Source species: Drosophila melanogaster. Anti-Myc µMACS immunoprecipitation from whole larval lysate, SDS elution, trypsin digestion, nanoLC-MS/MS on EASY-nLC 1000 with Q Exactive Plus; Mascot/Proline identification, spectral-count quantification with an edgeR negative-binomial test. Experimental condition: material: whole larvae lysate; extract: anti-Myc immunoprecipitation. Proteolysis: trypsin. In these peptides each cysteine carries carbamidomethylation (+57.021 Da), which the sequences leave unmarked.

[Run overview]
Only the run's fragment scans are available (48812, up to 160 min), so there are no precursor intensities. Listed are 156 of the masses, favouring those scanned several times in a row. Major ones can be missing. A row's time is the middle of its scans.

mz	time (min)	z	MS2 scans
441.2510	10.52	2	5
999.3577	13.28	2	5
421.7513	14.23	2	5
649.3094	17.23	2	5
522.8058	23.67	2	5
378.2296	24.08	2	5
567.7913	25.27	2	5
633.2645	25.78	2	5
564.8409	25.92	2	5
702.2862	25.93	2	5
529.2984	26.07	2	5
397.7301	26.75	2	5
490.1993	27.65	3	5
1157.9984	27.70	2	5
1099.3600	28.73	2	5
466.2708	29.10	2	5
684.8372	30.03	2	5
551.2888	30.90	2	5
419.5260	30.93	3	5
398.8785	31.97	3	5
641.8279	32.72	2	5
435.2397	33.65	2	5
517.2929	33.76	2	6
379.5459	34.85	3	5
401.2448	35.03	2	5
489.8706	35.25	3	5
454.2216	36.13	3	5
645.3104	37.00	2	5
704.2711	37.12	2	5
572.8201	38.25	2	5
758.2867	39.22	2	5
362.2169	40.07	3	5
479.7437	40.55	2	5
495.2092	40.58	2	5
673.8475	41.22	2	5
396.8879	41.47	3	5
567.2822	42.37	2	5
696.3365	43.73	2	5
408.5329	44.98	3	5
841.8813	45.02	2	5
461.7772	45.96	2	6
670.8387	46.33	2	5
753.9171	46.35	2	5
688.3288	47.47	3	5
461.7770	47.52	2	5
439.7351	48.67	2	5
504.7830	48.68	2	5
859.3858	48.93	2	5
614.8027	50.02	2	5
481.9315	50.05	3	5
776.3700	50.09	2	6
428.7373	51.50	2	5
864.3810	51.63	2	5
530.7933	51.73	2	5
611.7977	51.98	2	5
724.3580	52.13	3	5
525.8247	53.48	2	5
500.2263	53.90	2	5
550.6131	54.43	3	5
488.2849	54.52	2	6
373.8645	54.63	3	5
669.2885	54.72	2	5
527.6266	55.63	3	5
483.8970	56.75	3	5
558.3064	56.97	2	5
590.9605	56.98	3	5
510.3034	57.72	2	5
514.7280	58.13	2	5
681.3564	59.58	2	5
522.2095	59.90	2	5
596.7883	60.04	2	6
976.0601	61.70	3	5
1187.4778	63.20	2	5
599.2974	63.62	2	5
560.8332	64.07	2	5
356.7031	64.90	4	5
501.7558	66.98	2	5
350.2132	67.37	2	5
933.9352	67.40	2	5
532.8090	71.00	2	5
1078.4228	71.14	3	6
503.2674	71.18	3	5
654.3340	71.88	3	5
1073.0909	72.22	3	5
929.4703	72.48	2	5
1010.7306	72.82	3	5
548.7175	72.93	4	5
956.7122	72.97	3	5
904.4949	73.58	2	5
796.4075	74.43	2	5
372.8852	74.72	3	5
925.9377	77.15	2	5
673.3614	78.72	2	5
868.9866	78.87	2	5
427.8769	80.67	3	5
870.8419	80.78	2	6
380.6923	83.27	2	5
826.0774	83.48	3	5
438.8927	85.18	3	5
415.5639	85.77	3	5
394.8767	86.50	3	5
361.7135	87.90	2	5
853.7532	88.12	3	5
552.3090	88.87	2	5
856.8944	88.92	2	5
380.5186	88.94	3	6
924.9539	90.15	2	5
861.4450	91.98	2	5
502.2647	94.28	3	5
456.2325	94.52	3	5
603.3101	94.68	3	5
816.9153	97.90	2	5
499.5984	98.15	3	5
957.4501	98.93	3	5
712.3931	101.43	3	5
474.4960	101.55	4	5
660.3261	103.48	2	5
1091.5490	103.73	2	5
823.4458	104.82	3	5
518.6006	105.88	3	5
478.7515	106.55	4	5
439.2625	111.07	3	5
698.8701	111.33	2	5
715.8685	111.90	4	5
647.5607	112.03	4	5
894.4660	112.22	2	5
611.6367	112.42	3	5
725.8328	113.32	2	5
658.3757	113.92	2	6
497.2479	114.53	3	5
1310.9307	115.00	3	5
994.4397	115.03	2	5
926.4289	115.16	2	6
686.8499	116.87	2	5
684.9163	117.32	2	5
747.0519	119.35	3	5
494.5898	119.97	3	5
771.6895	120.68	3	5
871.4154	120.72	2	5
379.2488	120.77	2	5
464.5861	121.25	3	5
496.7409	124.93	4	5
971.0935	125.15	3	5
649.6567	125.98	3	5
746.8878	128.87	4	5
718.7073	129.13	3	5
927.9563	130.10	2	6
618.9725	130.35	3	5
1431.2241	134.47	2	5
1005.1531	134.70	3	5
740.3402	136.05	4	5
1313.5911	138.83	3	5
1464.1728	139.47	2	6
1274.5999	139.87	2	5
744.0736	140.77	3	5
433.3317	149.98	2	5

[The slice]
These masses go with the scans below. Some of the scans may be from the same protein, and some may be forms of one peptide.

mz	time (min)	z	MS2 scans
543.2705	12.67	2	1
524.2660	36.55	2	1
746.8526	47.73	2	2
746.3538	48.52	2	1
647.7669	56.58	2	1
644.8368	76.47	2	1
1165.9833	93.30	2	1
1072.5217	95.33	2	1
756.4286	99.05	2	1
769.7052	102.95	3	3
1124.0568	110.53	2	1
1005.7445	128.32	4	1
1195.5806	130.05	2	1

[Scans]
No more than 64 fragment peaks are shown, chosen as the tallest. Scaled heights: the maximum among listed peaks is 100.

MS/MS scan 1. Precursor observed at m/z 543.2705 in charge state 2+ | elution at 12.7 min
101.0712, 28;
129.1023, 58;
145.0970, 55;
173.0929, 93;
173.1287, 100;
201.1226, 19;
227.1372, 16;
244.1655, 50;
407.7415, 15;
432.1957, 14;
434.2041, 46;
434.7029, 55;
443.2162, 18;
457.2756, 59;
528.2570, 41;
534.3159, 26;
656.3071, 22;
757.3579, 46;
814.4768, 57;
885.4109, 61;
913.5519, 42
Labelled peaks: 173.1287 a2, 885.4109 y7, 434.7029 y7-17(2+), 757.3579 y6, 434.2041 y7-18(2+), 528.2570 y4, 101.0712 imm Q, 656.3071 y5, 201.1226 b2, 443.2162 y7(2+)
Sequences that fit:
* SLQTQHSER, 99%
From: GH01188p (Dmel\CG5886, Q9VBL3)

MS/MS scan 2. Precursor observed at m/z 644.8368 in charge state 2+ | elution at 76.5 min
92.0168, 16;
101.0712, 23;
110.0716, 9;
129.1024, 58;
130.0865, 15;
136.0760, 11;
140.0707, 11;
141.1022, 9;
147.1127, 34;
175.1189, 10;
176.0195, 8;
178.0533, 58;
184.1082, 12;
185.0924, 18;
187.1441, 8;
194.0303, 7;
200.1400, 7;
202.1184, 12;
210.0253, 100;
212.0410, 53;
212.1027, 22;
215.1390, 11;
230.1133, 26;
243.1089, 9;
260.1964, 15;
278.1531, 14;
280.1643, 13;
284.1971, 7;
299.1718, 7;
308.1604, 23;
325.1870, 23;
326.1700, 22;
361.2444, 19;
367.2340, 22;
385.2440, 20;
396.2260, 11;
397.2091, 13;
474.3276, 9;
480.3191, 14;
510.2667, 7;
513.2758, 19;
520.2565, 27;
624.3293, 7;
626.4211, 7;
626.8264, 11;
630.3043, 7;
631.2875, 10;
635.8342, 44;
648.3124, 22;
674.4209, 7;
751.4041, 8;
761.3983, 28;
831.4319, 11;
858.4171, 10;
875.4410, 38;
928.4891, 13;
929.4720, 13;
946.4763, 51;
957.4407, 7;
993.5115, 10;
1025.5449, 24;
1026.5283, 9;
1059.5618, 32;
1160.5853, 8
Labelled peaks: 129.1024 y1-18, 946.4763 y8, 635.8342 prec-18(2+), 875.4410 y7, 147.1127 y1, 1059.5618 y9, 761.3983 y6, 520.2565 y4, 230.1133 b2, 101.0712 a1, 325.1870 b3-18, 648.3124 y5, 212.1027 b2-18, 326.1700 b3-17, 130.0865 y1-17, 278.1531 y2, 397.2091 b4-17, 202.1184 a2, 215.1390 int. TL, 396.2260 b4-18, 631.2875 y5-17, 993.5115 b9-18, 858.4171 y7-17, 243.1089 int. QN, 187.1441 int. TL-28, 751.4041 b7-18, 624.3293 b6-17, 299.1718 int. LAN, 510.2667 b5-18
Sequences that fit:
* QTLANLQNQMK, 99%
From: GH01188p (Dmel\CG5886, Q9VBL3)

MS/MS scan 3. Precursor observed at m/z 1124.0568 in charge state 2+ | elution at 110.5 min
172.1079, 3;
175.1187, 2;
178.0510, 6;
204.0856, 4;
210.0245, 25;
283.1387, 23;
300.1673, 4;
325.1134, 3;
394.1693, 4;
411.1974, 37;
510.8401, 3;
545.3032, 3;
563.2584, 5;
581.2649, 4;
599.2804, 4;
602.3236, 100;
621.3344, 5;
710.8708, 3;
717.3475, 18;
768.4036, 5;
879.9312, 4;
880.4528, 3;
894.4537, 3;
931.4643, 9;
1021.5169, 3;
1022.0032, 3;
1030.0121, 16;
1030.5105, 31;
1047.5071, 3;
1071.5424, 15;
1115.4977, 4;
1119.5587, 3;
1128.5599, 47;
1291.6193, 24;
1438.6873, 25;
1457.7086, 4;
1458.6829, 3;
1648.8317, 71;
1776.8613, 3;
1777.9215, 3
Labelled peaks: 602.3236 y6, 1648.8317 y16, 1128.5599 y12, 411.1974 int. PGQQ, 1030.5105 y20(2+) 13C, 1438.6873 y14, 1291.6193 y13, 283.1387 int. PGQ, 717.3475 y7, 1030.0121 y20(2+), 1071.5424 y11, 621.3344 int. PGQQPI, 581.2649 b6-18, 879.9312 y17-18(2+), 599.2804 b6, 545.3032 y5, 1776.8613 y17, 1119.5587 b10, 1021.5169 y20-17(2+), 175.1187 y1
Sequences that fit:
* STPGQQPIFYGPSGLN[Deamidated]GPTATR, 99%
From: Uncharacterized protein, isoform E (AAF47782, B7Z0B2)

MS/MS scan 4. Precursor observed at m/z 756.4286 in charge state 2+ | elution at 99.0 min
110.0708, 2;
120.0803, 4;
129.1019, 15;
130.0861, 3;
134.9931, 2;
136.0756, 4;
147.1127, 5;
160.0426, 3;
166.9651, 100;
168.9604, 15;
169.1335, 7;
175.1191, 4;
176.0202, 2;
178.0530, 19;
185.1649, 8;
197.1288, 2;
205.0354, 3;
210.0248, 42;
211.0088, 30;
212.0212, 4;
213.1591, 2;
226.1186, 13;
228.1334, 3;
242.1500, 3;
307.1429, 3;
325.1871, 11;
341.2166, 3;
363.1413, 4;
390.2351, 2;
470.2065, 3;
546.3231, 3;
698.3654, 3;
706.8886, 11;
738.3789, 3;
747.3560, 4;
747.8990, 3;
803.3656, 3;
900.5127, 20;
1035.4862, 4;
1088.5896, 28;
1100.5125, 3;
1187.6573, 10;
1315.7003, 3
Labelled peaks: 1088.5896 y10, 900.5127 y8, 706.8886 y13(2+), 325.1871 b3, 1187.6573 y11, 169.1335 a2, 175.1191 y1, 1315.7003 y12, 747.8990 prec-17(2+), 698.3654 y13-17(2+), 197.1288 b2
Sequences that fit:
* VPQVSTPTLVEVSR, 70%
* none of these, 30%
From: Albumin (ALB, P02769, Bos taurus), a common contaminant, if the peptide is right

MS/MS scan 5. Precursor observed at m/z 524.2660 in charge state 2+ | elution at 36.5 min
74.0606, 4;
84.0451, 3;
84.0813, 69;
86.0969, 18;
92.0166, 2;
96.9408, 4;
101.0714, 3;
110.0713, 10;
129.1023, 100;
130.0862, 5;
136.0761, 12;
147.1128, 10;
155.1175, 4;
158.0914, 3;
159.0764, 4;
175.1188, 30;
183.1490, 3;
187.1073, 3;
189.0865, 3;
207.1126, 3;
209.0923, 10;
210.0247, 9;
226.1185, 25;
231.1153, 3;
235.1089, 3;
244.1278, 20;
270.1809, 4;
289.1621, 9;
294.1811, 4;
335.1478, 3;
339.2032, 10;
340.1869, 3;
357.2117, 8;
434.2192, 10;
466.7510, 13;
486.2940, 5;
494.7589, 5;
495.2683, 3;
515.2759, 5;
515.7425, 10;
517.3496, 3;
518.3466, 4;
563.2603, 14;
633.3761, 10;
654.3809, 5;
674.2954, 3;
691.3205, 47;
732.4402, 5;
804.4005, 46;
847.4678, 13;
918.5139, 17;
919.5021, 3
Labelled peaks: 84.0813 imm K-17, 691.3205 y5, 804.4005 y6, 175.1188 y1, 226.1185 b2-18, 244.1278 b2, 86.0969 imm L/I, 563.2603 y4, 466.7510 y7(2+), 339.2032 b3-18, 434.2192 y3, 357.2117 b3, 158.0914 y1-17, 674.2954 y5-17, 335.1478 y2, 340.1869 b3-17, 101.0714 imm Q, 84.0451 imm E-18
Sequences that fit:
* DKLQEVCR, 99%
From: GH01188p (Dmel\CG5886, Q9VBL3)

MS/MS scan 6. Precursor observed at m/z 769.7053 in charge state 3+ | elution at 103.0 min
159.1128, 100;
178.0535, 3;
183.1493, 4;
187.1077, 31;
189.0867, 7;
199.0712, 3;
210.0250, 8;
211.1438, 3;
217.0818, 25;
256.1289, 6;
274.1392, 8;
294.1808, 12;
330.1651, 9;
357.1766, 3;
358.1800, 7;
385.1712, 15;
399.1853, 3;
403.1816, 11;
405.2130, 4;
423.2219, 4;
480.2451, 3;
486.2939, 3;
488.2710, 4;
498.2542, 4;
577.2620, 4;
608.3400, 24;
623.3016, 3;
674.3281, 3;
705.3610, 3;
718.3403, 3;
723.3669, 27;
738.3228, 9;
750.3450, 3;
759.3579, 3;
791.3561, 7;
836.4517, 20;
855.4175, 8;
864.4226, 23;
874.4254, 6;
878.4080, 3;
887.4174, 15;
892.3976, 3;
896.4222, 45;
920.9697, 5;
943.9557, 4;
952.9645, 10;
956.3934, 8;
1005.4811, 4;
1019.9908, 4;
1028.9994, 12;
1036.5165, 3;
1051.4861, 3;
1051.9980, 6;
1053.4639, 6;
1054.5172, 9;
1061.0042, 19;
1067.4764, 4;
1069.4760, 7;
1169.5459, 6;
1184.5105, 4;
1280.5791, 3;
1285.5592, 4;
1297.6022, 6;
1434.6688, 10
Labelled peaks: -
Sequences that fit: no confident match

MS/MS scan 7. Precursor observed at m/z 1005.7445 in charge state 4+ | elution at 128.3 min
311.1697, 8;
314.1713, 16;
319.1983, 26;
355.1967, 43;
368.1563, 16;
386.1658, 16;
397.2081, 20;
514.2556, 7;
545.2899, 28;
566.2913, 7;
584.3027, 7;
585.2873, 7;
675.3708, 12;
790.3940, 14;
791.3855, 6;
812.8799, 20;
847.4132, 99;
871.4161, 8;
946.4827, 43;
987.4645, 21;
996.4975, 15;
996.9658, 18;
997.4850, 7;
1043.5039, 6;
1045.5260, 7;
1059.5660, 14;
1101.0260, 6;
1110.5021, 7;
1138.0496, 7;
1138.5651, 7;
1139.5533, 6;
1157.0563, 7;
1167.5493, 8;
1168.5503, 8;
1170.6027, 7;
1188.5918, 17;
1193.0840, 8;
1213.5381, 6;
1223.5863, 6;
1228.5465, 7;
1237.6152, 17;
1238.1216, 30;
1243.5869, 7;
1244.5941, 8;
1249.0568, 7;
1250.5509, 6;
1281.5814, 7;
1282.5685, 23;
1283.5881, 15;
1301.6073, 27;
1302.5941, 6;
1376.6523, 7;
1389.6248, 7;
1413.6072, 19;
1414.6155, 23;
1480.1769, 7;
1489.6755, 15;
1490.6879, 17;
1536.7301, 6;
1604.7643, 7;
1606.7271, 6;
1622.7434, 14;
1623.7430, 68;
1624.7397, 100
Labelled peaks: 847.4132 y9, 946.4827 y10, 319.1983 y3, 1188.5918 y12, 314.1713 b3, 790.3940 y8, 1059.5660 y11, 675.3708 y7, 1193.0840 b23(2+), 514.2556 b5, 1480.1769 b28(2+), 1243.5869 b24(2+), 585.2873 b6, 1170.6027 y12-18, 1110.5021 b12-18, 1101.0260 b21(2+), 1536.7301 b29(2+), 1043.5039 b20(2+)
Sequences that fit:
* AELEAAGDASNVKN[Deamidated]EKEQTVDIATDTQELVGDGDAITAK as its M+2 isotope, 45%
* AELEAAGDASN[Deamidated]VKNEKEQTVDIATDTQELVGDGDAITAK as its M+2 isotope, 20%
* AELEAAGDASNVKNEKEQ[Deamidated]TVDIATDTQELVGDGDAITAK as its M+2 isotope, 10%
* AELEAAGDASNVKNEKEQTVDIATDTQELVGDGDAITAK as its M+3 isotope, 10%
Deamidation and a 13C precursor both add about 1 Da.
From: GH01188p (Dmel\CG5886, Q9VBL3)

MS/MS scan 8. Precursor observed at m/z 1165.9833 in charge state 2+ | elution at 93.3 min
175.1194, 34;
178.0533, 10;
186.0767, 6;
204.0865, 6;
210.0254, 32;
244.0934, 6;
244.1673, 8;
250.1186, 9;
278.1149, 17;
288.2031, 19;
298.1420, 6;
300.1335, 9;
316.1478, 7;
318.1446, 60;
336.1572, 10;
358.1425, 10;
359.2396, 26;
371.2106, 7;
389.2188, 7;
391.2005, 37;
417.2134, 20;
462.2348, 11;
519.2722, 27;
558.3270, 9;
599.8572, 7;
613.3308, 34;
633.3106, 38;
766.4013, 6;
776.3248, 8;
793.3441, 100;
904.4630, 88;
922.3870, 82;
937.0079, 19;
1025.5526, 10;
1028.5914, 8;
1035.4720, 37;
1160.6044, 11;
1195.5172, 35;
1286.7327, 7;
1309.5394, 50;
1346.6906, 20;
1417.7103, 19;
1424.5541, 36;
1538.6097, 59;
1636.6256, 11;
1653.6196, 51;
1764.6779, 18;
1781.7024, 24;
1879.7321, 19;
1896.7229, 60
Labelled peaks: 793.3441 b7, 922.3870 y7, 1896.7229 y15, 318.1446 b3-18, 1538.6097 b13, 1653.6196 y13, 1309.5394 y10, 633.3106 y5, 1035.4720 y8, 1424.5541 y11, 1195.5172 y9, 175.1194 y1, 519.2722 y4, 359.2396 y3, 1781.7024 y14, 417.2134 b4-18, 288.2031 y2, 1764.6779 y14-17, 1636.6256 y13-17, 336.1572 b3, 316.1478 int. TVD, 298.1420 int. TVD-18, 244.0934 int. DQ
Sequences that fit:
* FSTVDQDNDNCLECNCALR, 90%
From: Uncharacterized protein, isoform E (AAF47782, B7Z0B2)

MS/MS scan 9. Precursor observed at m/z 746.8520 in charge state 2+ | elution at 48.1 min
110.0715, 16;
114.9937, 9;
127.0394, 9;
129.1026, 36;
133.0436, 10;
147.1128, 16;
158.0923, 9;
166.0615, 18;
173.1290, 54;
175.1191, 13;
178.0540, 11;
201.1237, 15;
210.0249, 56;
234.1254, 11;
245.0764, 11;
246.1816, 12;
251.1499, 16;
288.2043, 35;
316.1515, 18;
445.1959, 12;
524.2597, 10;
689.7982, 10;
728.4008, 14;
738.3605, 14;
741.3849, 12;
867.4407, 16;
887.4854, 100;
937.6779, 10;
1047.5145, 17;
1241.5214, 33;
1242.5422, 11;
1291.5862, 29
Labelled peaks: 887.4854 y8, 173.1290 a2, 129.1026 y1-18, 1291.5862 y11, 316.1515 b3, 1047.5145 y9, 147.1128 y1, 201.1237 b2, 445.1959 b4, 246.1816 y2, 245.0764 int. DE, 524.2597 y9(2+), 133.0436 imm C(cam)
Sequences that fit:
* SLDECPSAEEKVK as its M+1 isotope, 99%
From: GH01188p (Dmel\CG5886, Q9VBL3)

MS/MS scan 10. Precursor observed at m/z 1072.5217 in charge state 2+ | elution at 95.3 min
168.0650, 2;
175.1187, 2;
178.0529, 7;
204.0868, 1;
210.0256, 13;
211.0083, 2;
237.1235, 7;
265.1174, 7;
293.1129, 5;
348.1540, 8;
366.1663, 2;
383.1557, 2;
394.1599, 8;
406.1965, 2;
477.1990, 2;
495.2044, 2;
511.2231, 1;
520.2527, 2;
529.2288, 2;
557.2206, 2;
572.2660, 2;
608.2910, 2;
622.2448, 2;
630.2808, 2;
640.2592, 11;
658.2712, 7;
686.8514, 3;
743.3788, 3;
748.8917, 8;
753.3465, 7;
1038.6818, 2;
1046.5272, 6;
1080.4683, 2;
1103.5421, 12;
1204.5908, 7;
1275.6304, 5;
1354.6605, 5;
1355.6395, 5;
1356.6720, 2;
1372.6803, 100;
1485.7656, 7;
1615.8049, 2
Labelled peaks: 1372.6803 y14, 1103.5421 y11, 640.2592 b5-18, 348.1540 b3-18, 394.1599 int. TYE, 753.3465 b6-18, 658.2712 b5, 1485.7656 y15, 1204.5908 y12, 237.1235 a2, 265.1174 b2, 1046.5272 y10, 1354.6605 y14-18, 293.1129 int. YE, 1275.6304 y13, 743.3788 y15(2+), 406.1965 int. YEI, 630.2808 a5, 366.1663 b3, 529.2288 b4, 175.1187 y1, 557.2206 int. YTYE, 511.2231 b4-18
Sequences that fit:
* TYTYEIPATGPGSNTSTINR as its M+1 isotope, 99%
From: Uncharacterized protein, isoform C (Dmel\CG8547, Q0E980)

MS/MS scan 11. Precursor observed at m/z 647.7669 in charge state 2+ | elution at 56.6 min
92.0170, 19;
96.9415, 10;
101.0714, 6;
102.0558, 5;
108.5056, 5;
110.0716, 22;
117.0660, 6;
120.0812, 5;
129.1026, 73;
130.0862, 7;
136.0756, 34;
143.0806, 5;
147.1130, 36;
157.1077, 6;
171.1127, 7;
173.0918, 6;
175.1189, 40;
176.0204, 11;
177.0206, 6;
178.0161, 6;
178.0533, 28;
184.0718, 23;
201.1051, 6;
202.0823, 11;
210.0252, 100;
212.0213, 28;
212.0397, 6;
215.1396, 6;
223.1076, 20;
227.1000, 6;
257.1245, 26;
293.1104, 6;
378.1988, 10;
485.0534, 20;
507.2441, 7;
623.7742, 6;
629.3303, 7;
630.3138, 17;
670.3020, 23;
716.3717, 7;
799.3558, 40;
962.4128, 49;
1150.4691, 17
Labelled peaks: 129.1026 y1-18, 962.4128 y8, 799.3558 y7, 147.1130 y1, 136.0756 imm Y, 670.3020 y6, 184.0718 b3-18, 1150.4691 y10, 202.0823 b3, 378.1988 y4, 130.0862 y1-17, 507.2441 y5, 117.0660 a2, 102.0558 imm E
Sequences that fit:
* GSGMYEYESGSK, 99%
From: Uncharacterized protein, isoform C (Dmel\CG8547, Q0E980)

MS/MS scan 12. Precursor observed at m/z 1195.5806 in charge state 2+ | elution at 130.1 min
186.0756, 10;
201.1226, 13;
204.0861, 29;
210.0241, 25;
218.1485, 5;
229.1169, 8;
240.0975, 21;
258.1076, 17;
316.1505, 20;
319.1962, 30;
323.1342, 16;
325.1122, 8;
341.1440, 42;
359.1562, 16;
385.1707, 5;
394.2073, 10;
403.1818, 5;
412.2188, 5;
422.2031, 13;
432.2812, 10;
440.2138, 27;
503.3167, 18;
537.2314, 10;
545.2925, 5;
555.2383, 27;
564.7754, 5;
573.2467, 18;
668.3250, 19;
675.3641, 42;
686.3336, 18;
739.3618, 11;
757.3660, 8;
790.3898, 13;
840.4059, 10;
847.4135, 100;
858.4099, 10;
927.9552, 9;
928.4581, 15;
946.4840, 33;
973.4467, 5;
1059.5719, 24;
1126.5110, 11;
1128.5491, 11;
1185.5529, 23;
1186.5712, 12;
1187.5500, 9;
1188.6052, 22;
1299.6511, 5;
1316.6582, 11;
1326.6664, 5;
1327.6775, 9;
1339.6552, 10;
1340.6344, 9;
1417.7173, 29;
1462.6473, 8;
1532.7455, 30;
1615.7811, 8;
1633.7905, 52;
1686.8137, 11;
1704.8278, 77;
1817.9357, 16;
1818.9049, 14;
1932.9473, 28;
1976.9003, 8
Labelled peaks: 847.4135 y9, 1704.8278 y17, 1633.7905 y16, 341.1440 b3-18, 675.3641 y7, 946.4840 y10, 1532.7455 y15, 319.1962 y3, 1417.7173 y14, 1932.9473 y19, 555.2383 b5-18, 440.2138 b4-18, 1059.5719 y11, 1188.6052 y12, 240.0975 b2-18, 316.1505 int. TVD, 668.3250 b6-18, 573.2467 b5, 686.3336 b6, 503.3167 y5, 258.1076 b2, 1817.9357 y18, 359.1562 b3, 928.4581 y10-18, 790.3898 y8, 201.1226 y2-17, 1186.5712 prec-18(2+), 1686.8137 y17-18, 739.3618 b7-18, 1316.6582 y13, 858.4099 b8, 432.2812 y4, 840.4059 b8-18, 1615.7811 y16-18, 757.3660 b7, 229.1169 int. DI, 218.1485 y2, 973.4467 b9, 1299.6511 y13-17
Sequences that fit:
* EQTVDIATDTQELVGDGDAITAK, 99%
From: GH01188p (Dmel\CG5886, Q9VBL3)

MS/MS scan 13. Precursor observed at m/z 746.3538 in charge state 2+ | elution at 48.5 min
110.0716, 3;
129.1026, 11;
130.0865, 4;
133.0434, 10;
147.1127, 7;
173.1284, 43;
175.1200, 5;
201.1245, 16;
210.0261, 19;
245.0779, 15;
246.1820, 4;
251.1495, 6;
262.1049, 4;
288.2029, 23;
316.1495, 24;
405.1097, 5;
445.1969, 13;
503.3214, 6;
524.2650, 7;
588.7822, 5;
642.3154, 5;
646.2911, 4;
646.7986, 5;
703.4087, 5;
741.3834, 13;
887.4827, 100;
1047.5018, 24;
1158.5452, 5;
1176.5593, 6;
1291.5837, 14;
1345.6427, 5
Labelled peaks: 887.4827 y8, 173.1284 a2, 316.1495 b3, 1047.5018 y9, 201.1245 b2, 245.0779 int. DE, 1291.5837 y11, 445.1969 b4, 129.1026 y1-18, 133.0434 imm C(cam), 147.1127 y1, 524.2650 y9(2+), 1176.5593 y10, 503.3214 y4, 646.7986 y11(2+) 13C, 405.1097 int. DEC, 1158.5452 y10-18, 703.4087 y6, 588.7822 y10(2+), 246.1820 y2, 646.2911 y11(2+), 130.0865 y1-17
Sequences that fit:
* SLDECPSAEEKVK, 99%
From: GH01188p (Dmel\CG5886, Q9VBL3)

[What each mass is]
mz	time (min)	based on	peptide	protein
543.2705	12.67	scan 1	SLQTQHSER	GH01188p (Q9VBL3)
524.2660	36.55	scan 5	DKLQEVCR	GH01188p (Q9VBL3)
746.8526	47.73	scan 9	SLDECPSAEEKVK as its M+1 isotope	GH01188p (Q9VBL3)
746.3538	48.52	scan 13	SLDECPSAEEKVK	GH01188p (Q9VBL3)
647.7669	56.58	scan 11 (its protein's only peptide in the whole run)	GSGMYEYESGSK	Uncharacterized protein, isoform C (Q0E980) (rests on one peptide)
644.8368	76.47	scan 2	QTLANLQNQMK	GH01188p (Q9VBL3)
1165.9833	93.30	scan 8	FSTVDQDNDNCLECNCALR	Uncharacterized protein, isoform E (B7Z0B2)
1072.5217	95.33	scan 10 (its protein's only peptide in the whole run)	TYTYEIPATGPGSNTSTINR as its M+1 isotope	Uncharacterized protein, isoform C (Q0E980) (rests on one peptide)
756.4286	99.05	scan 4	VPQVSTPTLVEVSR (uncertain)	ALB of Bos taurus, a contaminant, if the peptide is right
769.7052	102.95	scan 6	not assigned	-
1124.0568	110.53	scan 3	STPGQQPIFYGPSGLN[Deamidated]GPTATR	Uncharacterized protein, isoform E (B7Z0B2)
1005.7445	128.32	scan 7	AELEAAGDASNVKN[Deamidated]EKEQTVDIATDTQELVGDGDAITAK as its M+2 isotope (uncertain)	GH01188p (Q9VBL3)
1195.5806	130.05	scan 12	EQTVDIATDTQELVGDGDAITAK	GH01188p (Q9VBL3)

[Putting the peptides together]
- Scans 1, 2, 5, 7, 9, 12 and 13: 6 peptides of GH01188p (Dmel\CG5886, Q9VBL3). These scans cover residues 28-40, 89-96, 301-309, 379-389 and 460-498 of its 515 residues.
- Scans 3 and 8: 2 peptides of Uncharacterized protein, isoform E (AAF47782, B7Z0B2). These scans cover residues 245-266 and 407-425 of its 485 residues.
- Scans 10 and 11: 2 peptides of Uncharacterized protein, isoform C (Dmel\CG8547, Q0E980). These scans cover residues 230-249 and 580-591 of its 618 residues.